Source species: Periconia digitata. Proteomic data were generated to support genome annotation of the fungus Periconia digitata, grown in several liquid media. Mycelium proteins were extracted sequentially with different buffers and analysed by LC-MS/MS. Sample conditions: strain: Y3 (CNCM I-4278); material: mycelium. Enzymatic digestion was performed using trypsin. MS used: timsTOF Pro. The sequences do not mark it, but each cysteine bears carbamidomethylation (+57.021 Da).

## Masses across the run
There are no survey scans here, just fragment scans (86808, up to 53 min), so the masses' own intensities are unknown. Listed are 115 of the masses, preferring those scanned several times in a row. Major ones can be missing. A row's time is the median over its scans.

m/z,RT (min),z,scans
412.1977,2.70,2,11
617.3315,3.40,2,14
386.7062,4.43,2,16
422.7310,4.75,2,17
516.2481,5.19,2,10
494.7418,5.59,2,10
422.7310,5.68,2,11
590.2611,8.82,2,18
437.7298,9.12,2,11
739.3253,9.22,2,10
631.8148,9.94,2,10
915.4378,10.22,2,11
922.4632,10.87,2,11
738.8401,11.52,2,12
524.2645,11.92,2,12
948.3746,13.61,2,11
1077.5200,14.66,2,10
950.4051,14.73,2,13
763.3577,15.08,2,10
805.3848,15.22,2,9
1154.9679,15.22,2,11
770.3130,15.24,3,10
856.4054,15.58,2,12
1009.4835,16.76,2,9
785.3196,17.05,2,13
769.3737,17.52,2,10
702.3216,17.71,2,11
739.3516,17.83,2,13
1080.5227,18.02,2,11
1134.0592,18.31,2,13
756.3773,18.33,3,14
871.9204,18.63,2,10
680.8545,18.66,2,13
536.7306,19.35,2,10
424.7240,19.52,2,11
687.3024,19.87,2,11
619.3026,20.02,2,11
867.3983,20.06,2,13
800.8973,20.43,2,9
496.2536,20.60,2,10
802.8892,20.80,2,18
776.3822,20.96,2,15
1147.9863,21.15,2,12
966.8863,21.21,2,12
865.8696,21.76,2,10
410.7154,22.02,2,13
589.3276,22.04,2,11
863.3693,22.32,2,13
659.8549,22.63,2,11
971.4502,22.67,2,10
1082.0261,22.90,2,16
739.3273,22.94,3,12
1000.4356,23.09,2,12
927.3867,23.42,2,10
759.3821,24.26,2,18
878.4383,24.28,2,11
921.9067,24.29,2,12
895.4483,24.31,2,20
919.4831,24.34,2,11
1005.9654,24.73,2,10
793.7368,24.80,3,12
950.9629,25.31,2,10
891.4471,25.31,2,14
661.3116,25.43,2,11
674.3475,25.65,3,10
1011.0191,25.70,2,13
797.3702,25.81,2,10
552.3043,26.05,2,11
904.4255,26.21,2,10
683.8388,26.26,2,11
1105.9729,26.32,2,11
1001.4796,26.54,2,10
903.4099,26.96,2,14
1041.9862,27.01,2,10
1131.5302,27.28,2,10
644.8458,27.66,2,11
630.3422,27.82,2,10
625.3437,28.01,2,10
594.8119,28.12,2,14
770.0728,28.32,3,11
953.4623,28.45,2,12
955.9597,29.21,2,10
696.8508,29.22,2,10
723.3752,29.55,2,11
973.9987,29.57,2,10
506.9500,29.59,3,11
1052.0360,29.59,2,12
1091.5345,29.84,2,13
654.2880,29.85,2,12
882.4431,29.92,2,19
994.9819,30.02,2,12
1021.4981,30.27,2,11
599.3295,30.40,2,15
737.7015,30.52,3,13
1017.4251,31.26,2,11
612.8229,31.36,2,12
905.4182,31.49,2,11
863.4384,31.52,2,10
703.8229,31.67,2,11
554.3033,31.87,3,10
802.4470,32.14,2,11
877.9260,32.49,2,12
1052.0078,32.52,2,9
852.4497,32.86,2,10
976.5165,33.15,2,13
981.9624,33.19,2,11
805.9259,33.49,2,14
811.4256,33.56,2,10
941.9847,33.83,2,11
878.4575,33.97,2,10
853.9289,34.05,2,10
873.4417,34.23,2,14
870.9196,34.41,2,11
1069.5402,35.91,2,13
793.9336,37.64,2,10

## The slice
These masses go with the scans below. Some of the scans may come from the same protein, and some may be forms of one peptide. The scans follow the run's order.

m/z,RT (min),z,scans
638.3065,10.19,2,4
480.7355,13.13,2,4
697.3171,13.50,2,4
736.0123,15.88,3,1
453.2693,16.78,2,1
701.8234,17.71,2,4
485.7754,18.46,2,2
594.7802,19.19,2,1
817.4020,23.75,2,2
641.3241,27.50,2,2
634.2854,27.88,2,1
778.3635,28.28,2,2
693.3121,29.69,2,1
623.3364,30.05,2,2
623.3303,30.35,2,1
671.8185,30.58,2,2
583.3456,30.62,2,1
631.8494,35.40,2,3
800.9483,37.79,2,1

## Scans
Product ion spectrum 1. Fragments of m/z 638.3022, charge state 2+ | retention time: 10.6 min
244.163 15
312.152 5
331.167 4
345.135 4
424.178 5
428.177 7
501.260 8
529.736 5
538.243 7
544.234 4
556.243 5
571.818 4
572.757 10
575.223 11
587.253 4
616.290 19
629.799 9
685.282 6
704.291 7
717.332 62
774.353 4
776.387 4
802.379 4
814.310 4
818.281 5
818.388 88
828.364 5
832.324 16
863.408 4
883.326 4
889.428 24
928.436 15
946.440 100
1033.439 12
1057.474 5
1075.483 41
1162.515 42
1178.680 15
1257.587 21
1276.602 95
What it could be:
1. LSEGATTDAADPK | firm
Source protein: Uncharacterized protein (PDIGIT_LOCUS1006, A0A9W4U5E1)
Identified fragments: y2 = 244.16 | b3-H2O = 312.15 | int. SEGA = 345.14 | y5 = 501.26 | y11-NH3++ = 529.74 | y11++ = 538.24 | y12-H2O++ = 572.76 | y6 = 616.29 | parent-NH3++ = 629.80 | y7 = 717.33 | y8 = 818.39 | b9-H2O = 828.36 | y9 = 889.43 | y10-H2O = 928.44 | y10 = 946.44 | y11-H2O = 1057.47 | y11 = 1075.48 | y12 = 1162.52

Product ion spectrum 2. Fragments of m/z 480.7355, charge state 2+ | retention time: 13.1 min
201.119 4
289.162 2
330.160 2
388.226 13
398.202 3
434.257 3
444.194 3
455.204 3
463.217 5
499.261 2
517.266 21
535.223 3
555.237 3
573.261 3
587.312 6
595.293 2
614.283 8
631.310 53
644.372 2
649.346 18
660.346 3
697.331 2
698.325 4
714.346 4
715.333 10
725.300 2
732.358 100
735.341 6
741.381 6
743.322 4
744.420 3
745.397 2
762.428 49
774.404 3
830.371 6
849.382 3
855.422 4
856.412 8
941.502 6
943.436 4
What it could be:
1. DLTNEVNR | firm
Source protein: Tyrosinase copper-binding domain-containing protein (PDIGIT_LOCUS9037, A0A9W4UHT5)
Identified fragments: a2 = 201.12 | y2 = 289.16 | b3 = 330.16 | y3 = 388.23 | y4-H2O = 499.26 | y4 = 517.27 | b5-H2O = 555.24 | b5 = 573.26 | y5-NH3 = 614.28 | y5 = 631.31 | y6-H2O = 714.35 | y6-NH3 = 715.33 | y6 = 732.36

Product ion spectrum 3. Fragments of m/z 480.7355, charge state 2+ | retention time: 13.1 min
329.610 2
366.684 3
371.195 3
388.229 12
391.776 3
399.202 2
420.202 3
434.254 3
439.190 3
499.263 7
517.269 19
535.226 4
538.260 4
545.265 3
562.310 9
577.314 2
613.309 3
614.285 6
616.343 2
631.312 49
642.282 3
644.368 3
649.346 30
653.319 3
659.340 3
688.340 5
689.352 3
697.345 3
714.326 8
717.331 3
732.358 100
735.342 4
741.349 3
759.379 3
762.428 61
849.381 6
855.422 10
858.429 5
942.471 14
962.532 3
Same precursor as scan 2 and at about the same time. Recurring here: that scan's y3, y4, y5 and y6.
What it could be:
1. DLTNEVNR | firm
Source protein: Tyrosinase copper-binding domain-containing protein (PDIGIT_LOCUS9037, A0A9W4UHT5)
Identified fragments: y6++ = 366.68 | y3 = 388.23 | y4-H2O = 499.26 | y4 = 517.27 | y5-NH3 = 614.29 | y5 = 631.31 | y6 = 732.36

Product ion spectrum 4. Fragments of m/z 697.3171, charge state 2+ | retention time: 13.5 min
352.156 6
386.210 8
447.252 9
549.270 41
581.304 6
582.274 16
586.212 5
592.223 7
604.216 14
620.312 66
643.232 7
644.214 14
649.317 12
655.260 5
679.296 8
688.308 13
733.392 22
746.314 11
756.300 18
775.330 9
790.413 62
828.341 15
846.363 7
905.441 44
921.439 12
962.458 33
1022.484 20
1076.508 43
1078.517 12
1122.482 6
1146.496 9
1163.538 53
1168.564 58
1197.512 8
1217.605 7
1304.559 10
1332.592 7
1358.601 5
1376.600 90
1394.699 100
What it could be:
1. TESNGDGLAYNPR | firm
Source protein: Tyrosinase copper-binding domain-containing protein (PDIGIT_LOCUS9037, A0A9W4UHT5)
Identified fragments: y3 = 386.21 | y4 = 549.27 | y11++ = 582.27 | b6-H2O = 586.21 | b6 = 604.22 | y5 = 620.31 | b7-H2O = 643.23 | b7-NH3 = 644.21 | parent-H2O++ = 688.31 | y6 = 733.39 | b8-H2O = 756.30 | y7 = 790.41 | b9-NH3 = 828.34 | y8 = 905.44 | y9 = 962.46 | y10 = 1076.51 | b11 = 1122.48 | y11-NH3 = 1146.50 | y11 = 1163.54

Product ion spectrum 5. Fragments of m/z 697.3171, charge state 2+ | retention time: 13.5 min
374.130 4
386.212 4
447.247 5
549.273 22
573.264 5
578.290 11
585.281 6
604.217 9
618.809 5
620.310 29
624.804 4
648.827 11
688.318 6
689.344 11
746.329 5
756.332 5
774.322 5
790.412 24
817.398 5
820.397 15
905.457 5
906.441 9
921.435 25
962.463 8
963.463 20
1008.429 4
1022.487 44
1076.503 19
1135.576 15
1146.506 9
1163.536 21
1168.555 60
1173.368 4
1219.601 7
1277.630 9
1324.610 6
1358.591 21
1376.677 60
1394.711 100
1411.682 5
Same precursor as scan 4 and at about the same time. Recurring here: that scan's b6, y3, y4, y5, y7, y9, y10 and y11.
What it could be:
1. TESNGDGLAYNPR | firm
Source protein: Tyrosinase copper-binding domain-containing protein (PDIGIT_LOCUS9037, A0A9W4UHT5)
Identified fragments: int. SNGD = 374.13 | y3 = 386.21 | y4 = 549.27 | y11-H2O++ = 573.26 | b6 = 604.22 | y5 = 620.31 | a8 = 746.33 | b8 = 774.32 | y7 = 790.41 | y9 = 962.46 | b10 = 1008.43 | y10 = 1076.50 | y11-NH3 = 1146.51 | y11 = 1163.54

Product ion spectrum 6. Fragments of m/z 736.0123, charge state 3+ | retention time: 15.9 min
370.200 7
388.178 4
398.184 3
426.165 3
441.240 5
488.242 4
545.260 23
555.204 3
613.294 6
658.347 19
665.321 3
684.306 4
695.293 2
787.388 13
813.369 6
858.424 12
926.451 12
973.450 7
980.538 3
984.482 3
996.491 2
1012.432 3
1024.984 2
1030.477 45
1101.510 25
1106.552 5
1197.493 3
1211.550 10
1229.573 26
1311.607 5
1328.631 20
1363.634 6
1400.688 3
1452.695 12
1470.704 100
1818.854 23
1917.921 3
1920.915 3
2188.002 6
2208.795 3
What it could be: none found
A peptide near this m/z would explain some peaks: AAVQAGDAELGPESR [z=2] - b7 = 613.29 | y6 = 658.35 | b9 = 813.37 | y10 = 1030.48 | y11 = 1101.51 | y12 = 1229.57

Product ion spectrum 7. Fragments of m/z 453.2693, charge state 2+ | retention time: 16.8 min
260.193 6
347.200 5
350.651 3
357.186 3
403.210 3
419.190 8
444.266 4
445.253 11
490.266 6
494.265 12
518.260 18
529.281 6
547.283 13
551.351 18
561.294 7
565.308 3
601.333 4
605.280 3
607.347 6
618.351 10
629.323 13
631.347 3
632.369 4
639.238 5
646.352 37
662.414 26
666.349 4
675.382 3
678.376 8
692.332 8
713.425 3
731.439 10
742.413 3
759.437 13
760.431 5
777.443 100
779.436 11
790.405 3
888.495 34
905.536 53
What it could be: unknown

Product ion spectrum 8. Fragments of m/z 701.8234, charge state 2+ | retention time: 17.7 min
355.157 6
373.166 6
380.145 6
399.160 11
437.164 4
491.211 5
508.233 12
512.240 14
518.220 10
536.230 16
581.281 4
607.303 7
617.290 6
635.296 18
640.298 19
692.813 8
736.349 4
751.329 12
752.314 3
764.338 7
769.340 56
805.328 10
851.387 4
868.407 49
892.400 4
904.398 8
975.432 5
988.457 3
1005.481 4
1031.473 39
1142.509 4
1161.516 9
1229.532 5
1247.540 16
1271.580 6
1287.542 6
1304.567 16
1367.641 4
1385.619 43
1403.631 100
What it could be:
1. QLDAAVEADAEDR | good
Source protein: homocitrate synthase (PDIGIT_LOCUS15343, A0A9W4XVC6)
Identified fragments: parent-H2O++ = 692.81 | y7 = 805.33 | y8 = 904.40 | y9 = 975.43 | y11 = 1161.52
Likely also present: VGSEYVEQIHEN [z=2] - y3 = 399.16 | b8 = 892.40 | y8 = 1031.47 | y11 = 1304.57

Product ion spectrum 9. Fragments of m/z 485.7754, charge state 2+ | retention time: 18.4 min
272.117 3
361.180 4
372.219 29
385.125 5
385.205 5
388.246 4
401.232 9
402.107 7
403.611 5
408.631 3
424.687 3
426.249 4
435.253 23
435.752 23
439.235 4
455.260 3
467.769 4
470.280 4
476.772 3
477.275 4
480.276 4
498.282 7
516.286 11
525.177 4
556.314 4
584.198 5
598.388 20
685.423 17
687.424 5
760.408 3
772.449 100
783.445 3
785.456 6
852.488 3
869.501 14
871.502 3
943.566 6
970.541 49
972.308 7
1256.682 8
What it could be:
1. TPSSLIPGAK | good
Source protein: Tyrosinase copper-binding domain-containing protein (PDIGIT_LOCUS9037, A0A9W4UHT5)
Identified fragments: y4 = 372.22 | int. PSSL = 385.21 | y9-H2O++ = 426.25 | y9++ = 435.25 | y9++ isotope = 435.75 | parent-H2O++ = 476.77 | y6 = 598.39 | y7 = 685.42 | y8 = 772.45 | y9-NH3 = 852.49 | y9 = 869.50 | parent = 970.54

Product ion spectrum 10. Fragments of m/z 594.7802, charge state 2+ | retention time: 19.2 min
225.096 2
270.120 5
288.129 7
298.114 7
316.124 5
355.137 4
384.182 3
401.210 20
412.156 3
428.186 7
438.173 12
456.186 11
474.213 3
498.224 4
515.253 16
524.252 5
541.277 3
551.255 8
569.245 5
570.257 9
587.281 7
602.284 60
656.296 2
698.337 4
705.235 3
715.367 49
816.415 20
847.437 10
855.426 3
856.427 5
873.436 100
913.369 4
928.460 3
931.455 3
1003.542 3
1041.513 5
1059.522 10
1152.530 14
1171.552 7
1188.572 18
What it could be:
1. EWGTLSNPER | firm
Source protein: Tyrosinase copper-binding domain-containing protein (PDIGIT_LOCUS9037, A0A9W4UHT5)
Identified fragments: a2 = 288.13 | b2-H2O = 298.11 | b2 = 316.12 | b3-H2O = 355.14 | y3-NH3 = 384.18 | y3 = 401.21 | b4-H2O = 456.19 | y4-NH3 = 498.22 | y4 = 515.25 | b5 = 587.28 | y5 = 602.28 | b6-H2O = 656.30 | y6-NH3 = 698.34 | y6 = 715.37 | y7 = 816.42 | y8-H2O = 855.43 | y8 = 873.44 | y9 = 1059.52

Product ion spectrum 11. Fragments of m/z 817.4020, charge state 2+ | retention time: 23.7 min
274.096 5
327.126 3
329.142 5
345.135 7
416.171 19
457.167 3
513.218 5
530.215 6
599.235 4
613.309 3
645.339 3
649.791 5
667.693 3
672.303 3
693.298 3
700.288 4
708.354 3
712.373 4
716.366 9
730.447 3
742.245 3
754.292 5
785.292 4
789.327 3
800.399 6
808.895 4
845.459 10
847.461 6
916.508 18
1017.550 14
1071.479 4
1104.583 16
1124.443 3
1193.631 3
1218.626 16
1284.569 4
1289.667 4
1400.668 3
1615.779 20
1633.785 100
What it could be:
1. SDAAANSTADALNVVSK | firm
Source protein: Nucleolar protein 16 (PDIGIT_LOCUS5888, A0A9W4XLF7)
Identified fragments: b4-H2O = 327.13 | int. DAAA = 329.14 | b4 = 345.14 | b5 = 416.17 | b6 = 530.22 | b7-H2O = 599.24 | y13++ = 645.34 | b8-H2O = 700.29 | y15++ = 716.37 | y7 = 730.45 | b9 = 789.33 | parent-NH3++ = 808.90 | y8 = 845.46 | y9 = 916.51 | y10 = 1017.55 | b12-NH3 = 1071.48 | y11 = 1104.58 | y12 = 1218.63 | b14-NH3 = 1284.57 | y13 = 1289.67 | b15 = 1400.67 | parent = 1633.79

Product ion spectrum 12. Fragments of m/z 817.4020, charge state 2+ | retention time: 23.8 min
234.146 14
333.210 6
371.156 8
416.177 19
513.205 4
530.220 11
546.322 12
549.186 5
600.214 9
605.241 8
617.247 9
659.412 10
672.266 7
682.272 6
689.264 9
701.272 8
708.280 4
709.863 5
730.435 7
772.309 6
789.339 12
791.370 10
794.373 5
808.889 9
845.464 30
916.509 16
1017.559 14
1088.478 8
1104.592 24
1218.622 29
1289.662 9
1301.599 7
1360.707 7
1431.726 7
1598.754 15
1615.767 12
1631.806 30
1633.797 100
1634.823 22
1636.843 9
The same precursor as scan 11 and at about the same time. Recurring here: that scan's b9, y7, y8, y9, y10, y11, y12 and y13.
What it could be:
1. SDAAANSTADALNVVSK | firm
Source protein: Nucleolar protein 16 (PDIGIT_LOCUS5888, A0A9W4XLF7)
Identified fragments: y2 = 234.15 | y3 = 333.21 | b5 = 416.18 | b6 = 530.22 | y5 = 546.32 | b7 = 617.25 | y6 = 659.41 | b8-NH3 = 701.27 | y7 = 730.44 | b9-NH3 = 772.31 | b9 = 789.34 | parent-NH3++ = 808.89 | y8 = 845.46 | y9 = 916.51 | y10 = 1017.56 | b12 = 1088.48 | y11 = 1104.59 | y12 = 1218.62 | y13 = 1289.66 | b14 = 1301.60 | y14 = 1360.71 | y15 = 1431.73 | parent = 1633.80

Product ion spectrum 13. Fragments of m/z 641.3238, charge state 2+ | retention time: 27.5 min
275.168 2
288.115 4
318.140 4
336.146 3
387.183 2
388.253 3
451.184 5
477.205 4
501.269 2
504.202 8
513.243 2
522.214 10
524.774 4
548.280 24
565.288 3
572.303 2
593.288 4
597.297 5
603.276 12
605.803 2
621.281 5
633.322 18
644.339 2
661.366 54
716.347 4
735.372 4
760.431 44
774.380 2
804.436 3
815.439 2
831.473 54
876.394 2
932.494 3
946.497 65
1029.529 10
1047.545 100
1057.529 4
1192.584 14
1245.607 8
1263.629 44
What it could be:
1. AYTDAVLCLQK | firm
Source protein: Tyrosinase copper-binding domain-containing protein (PDIGIT_LOCUS9037, A0A9W4UHT5)
Identified fragments: y2 = 275.17 | int. TDA = 288.12 | b3-H2O = 318.14 | b3 = 336.15 | int. TDAV = 387.18 | y3 = 388.25 | b4 = 451.18 | b5-H2O = 504.20 | b5 = 522.21 | y4 = 548.28 | a6 = 593.29 | y10-NH3++ = 597.30 | b6-H2O = 603.28 | y10++ = 605.80 | b6 = 621.28 | y5-NH3 = 644.34 | y5 = 661.37 | b7-H2O = 716.35 | y6 = 760.43 | y7 = 831.47 | b8-H2O = 876.39 | y8 = 946.50 | y9-H2O = 1029.53 | y9 = 1047.55 | y10-H2O = 1192.58

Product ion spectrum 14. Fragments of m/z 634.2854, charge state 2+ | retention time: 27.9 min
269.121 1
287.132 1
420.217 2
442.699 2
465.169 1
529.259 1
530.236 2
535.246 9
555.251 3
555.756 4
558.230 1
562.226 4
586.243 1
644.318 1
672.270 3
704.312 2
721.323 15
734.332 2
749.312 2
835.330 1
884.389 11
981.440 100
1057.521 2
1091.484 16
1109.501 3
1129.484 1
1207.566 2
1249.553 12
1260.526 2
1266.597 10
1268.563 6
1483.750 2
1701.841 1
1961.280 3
What it could be:
1. GTQPYWDWSK | firm
Source protein: Tyrosinase copper-binding domain-containing protein (PDIGIT_LOCUS9037, A0A9W4UHT5)
Identified fragments: b3-H2O = 269.12 | b3 = 287.13 | y3 = 420.22 | y6++ = 442.70 | int. YWD = 465.17 | y4 = 535.25 | y8++ = 555.25 | y8++ isotope = 555.76 | int. PYWD = 562.23 | y5 = 721.32 | int. PYWDWS = 835.33 | y6 = 884.39 | y7 = 981.44 | y8-H2O = 1091.48 | y8 = 1109.50

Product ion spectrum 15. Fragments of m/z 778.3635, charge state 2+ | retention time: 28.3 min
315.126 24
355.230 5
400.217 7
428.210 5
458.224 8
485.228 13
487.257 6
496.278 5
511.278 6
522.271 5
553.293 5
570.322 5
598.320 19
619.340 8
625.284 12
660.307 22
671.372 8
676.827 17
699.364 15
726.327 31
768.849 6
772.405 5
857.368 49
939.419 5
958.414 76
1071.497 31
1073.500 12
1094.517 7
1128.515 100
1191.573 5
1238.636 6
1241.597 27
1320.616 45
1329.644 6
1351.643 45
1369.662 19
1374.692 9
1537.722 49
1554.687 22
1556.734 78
What it could be:
1. ADQLGLTMTDAEYK | firm
Source protein: homocitrate synthase (PDIGIT_LOCUS15343, A0A9W4XVC6)
Identified fragments: b3 = 315.13 | a4 = 400.22 | b4 = 428.21 | b5 = 485.23 | a6 = 570.32 | b6 = 598.32 | y5 = 625.28 | a7 = 671.37 | y12-NH3++ = 676.83 | b7 = 699.36 | y6 = 726.33 | y7 = 857.37 | y8 = 958.41 | y9 = 1071.50 | y10 = 1128.52 | y11 = 1241.60 | y12-H2O = 1351.64 | y12 = 1369.66

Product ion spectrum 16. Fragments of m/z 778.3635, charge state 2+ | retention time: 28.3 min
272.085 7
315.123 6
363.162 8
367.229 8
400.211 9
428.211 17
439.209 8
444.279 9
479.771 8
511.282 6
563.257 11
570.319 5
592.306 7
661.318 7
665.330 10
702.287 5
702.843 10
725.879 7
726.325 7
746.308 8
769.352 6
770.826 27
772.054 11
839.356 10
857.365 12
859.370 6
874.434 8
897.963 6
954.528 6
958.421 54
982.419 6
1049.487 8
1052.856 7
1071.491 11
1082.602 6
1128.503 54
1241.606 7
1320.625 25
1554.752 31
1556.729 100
The same precursor as scan 15 and at about the same time. Shared peaks include scan 15's b3, b4, y6, y7, y8, y9, y10 and y11.
What it could be:
1. ADQLGLTMTDAEYK | good
Source protein: homocitrate synthase (PDIGIT_LOCUS15343, A0A9W4XVC6)
Identified fragments: b3 = 315.12 | b4 = 428.21 | y3 = 439.21 | y6 = 726.33 | parent-H2O++ = 769.35 | y7-H2O = 839.36 | y7 = 857.37 | y8 = 958.42 | y9 = 1071.49 | y10 = 1128.50 | y11 = 1241.61

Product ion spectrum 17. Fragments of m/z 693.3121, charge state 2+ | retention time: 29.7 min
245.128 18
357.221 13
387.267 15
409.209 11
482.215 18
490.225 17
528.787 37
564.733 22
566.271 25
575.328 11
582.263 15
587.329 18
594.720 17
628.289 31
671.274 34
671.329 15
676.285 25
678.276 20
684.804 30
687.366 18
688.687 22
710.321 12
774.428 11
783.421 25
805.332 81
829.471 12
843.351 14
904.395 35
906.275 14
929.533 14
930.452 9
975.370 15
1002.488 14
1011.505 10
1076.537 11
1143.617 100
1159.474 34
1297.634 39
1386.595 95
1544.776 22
What it could be:
1. (-17.03)-QLDAAVEADAEDR | good
Source protein: homocitrate synthase (PDIGIT_LOCUS15343, A0A9W4XVC6)
Identified fragments: b5 = 482.22 | y4 = 490.23 | y6 = 676.29 | parent-NH3++ = 684.80 | b7 = 710.32 | y7 = 805.33 | y8 = 904.40

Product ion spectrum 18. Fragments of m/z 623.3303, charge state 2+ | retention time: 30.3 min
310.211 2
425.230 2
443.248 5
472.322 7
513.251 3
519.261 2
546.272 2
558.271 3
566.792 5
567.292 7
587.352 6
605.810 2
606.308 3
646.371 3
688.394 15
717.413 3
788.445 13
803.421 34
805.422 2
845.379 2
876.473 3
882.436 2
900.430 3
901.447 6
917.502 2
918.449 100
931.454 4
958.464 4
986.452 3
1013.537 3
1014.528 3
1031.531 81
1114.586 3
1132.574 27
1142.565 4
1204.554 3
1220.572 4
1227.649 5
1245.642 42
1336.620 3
What it could be:
1. ITLDDTDAIIR | firm
Source protein: homocitrate synthase (PDIGIT_LOCUS15343, A0A9W4XVC6)
Identified fragments: b3-H2O = 310.21 | b4 = 443.25 | y4 = 472.32 | b5 = 558.27 | y10++ = 566.79 | y10++ isotope = 567.29 | y5 = 587.35 | y6 = 688.39 | y7 = 803.42 | b8 = 845.38 | y8-H2O = 900.43 | y8 = 918.45 | b9 = 958.46 | y9 = 1031.53 | y10 = 1132.57

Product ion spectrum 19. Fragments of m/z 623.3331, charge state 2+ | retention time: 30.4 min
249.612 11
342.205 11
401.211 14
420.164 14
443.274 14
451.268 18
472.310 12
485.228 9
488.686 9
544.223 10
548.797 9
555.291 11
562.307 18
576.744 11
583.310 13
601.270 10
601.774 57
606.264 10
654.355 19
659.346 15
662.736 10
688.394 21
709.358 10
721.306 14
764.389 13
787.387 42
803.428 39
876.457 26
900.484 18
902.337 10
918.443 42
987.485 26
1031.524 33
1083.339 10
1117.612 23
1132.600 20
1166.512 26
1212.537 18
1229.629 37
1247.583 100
Same precursor as scan 18 and at about the same time. The peaks in common include that scan's y6, y7, y8 and y9.
What it could be:
1. ITLDDTDAIIR | firm
Source protein: homocitrate synthase (PDIGIT_LOCUS15343, A0A9W4XVC6)
Identified fragments: y6 = 688.39 | y7 = 803.43 | y8 = 918.44 | y9 = 1031.52 | y10 = 1132.60

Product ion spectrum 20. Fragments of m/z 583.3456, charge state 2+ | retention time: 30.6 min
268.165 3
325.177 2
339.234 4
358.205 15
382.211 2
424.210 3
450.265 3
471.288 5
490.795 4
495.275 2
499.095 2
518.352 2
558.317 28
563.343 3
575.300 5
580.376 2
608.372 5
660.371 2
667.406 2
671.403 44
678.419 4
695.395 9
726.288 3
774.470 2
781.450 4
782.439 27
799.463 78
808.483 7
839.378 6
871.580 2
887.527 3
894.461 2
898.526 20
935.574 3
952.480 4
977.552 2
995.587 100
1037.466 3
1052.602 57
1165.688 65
What it could be:
1. LGPVQLSLPGGK | firm
Source protein: Tyrosinase copper-binding domain-containing protein (PDIGIT_LOCUS9037, A0A9W4UHT5)
Identified fragments: b3 = 268.17 | y4 = 358.21 | y5 = 471.29 | y6 = 558.32 | a6 = 580.38 | b6 = 608.37 | a7 = 667.41 | y7 = 671.40 | b7 = 695.40 | y8-H2O = 781.45 | y8-NH3 = 782.44 | y8 = 799.46 | b8 = 808.48 | b9-H2O = 887.53 | y9 = 898.53 | y10 = 995.59 | y11 = 1052.60 | parent = 1165.69

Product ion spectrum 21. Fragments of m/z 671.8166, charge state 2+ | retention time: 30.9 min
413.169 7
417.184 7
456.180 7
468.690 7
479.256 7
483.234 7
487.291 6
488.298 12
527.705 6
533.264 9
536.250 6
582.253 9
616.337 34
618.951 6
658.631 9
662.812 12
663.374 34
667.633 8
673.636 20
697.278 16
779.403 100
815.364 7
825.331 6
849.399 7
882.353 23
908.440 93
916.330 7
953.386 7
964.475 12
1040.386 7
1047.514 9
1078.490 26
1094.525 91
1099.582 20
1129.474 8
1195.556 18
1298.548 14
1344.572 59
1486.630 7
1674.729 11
What it could be:
1. FTWEYEQALR | firm
Source protein: Tyrosinase copper-binding domain-containing protein (PDIGIT_LOCUS9037, A0A9W4UHT5)
Identified fragments: b3-H2O = 417.18 | y4 = 487.29 | y5 = 616.34 | parent-H2O++ = 662.81 | y6 = 779.40 | y7 = 908.44 | y8 = 1094.53 | y9 = 1195.56

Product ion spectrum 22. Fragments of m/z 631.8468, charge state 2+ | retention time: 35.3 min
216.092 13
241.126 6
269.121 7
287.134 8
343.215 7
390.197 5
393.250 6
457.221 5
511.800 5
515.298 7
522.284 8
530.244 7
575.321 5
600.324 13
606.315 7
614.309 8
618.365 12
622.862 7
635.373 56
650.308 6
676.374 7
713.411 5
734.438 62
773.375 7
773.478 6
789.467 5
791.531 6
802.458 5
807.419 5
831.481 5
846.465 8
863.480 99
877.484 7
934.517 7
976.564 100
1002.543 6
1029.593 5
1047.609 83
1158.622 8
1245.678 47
What it could be:
1. NTALEVIEFVK | firm
Source protein: homocitrate synthase (PDIGIT_LOCUS15343, A0A9W4XVC6)
Identified fragments: b3-H2O = 269.12 | b3 = 287.13 | int. IEF = 390.20 | y3 = 393.25 | y9-H2O++ = 515.30 | y4 = 522.28 | y5 = 635.37 | y6 = 734.44 | y7-NH3 = 846.47 | y7 = 863.48 | y8 = 976.56 | y9-H2O = 1029.59 | y9 = 1047.61

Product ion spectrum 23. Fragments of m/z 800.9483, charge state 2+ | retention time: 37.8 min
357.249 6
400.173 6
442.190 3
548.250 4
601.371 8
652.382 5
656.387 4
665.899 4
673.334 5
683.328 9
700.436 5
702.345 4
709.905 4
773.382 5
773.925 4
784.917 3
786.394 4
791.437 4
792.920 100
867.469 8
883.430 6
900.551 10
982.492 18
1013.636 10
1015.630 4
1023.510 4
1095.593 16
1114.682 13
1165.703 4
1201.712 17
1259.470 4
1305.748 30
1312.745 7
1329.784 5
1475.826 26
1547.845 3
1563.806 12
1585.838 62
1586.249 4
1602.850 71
What it could be:
1. EAAQSTLVTVLMPIK | firm
Source protein: 3-hydroxy-3-methylglutaryl coenzyme A reductase (PDIGIT_LOCUS10948, A0A9W4XN99)
Identified fragments: y3 = 357.25 | y5 = 601.37 | y12-H2O++ = 656.39 | b7-H2O = 683.33 | y6 = 700.44 | y8 = 900.55 | y9 = 1013.64 | b11-H2O = 1095.59 | y10 = 1114.68 | y11 = 1201.71 | y12-NH3 = 1312.75 | y12 = 1329.78

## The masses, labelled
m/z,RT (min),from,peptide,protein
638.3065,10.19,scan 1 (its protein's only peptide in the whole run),LSEGATTDAADPK,Uncharacterized protein (A0A9W4U5E1) (rests on one peptide)
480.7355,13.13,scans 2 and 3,DLTNEVNR,Tyrosinase copper-binding domain-containing protein (A0A9W4UHT5)
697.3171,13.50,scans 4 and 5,TESNGDGLAYNPR,Tyrosinase copper-binding domain-containing protein (A0A9W4UHT5)
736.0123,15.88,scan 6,no label,-
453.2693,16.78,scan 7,no label,-
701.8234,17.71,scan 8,QLDAAVEADAEDR,homocitrate synthase (A0A9W4XVC6)
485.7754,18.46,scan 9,TPSSLIPGAK,Tyrosinase copper-binding domain-containing protein (A0A9W4UHT5)
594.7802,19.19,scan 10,EWGTLSNPER,Tyrosinase copper-binding domain-containing protein (A0A9W4UHT5)
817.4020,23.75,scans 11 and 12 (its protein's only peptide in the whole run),SDAAANSTADALNVVSK,Nucleolar protein 16 (A0A9W4XLF7) (rests on one peptide)
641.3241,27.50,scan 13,AYTDAVLCLQK,Tyrosinase copper-binding domain-containing protein (A0A9W4UHT5)
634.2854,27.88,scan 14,GTQPYWDWSK,Tyrosinase copper-binding domain-containing protein (A0A9W4UHT5)
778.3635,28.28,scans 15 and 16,ADQLGLTMTDAEYK,homocitrate synthase (A0A9W4XVC6)
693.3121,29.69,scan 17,(-17.03)-QLDAAVEADAEDR,homocitrate synthase (A0A9W4XVC6)
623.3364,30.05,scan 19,ITLDDTDAIIR,homocitrate synthase (A0A9W4XVC6)
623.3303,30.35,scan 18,ITLDDTDAIIR,homocitrate synthase (A0A9W4XVC6)
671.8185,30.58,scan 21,FTWEYEQALR,Tyrosinase copper-binding domain-containing protein (A0A9W4UHT5)
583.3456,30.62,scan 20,LGPVQLSLPGGK,Tyrosinase copper-binding domain-containing protein (A0A9W4UHT5)
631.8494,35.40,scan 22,NTALEVIEFVK,homocitrate synthase (A0A9W4XVC6)
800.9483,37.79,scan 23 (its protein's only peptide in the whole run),EAAQSTLVTVLMPIK,3-hydroxy-3-methylglutaryl coenzyme A reductase (A0A9W4XN99) (rests on one peptide)

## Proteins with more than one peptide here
- Scans 2, 3, 4, 5, 9, 10, 13, 14, 20 and 21: 8 peptides of Tyrosinase copper-binding domain-containing protein (PDIGIT_LOCUS9037, A0A9W4UHT5). These scans cover residues 76-85, 87-97, 102-111, 141-150, 157-166, 231-255 and 260-267 of its 405 residues.
- Scans 8, 15, 16, 17, 18, 19 and 22: 4 peptides of homocitrate synthase (PDIGIT_LOCUS15343, A0A9W4XVC6). These scans cover residues 166-176, 382-395, 410-420 and 461-473 of its 483 residues.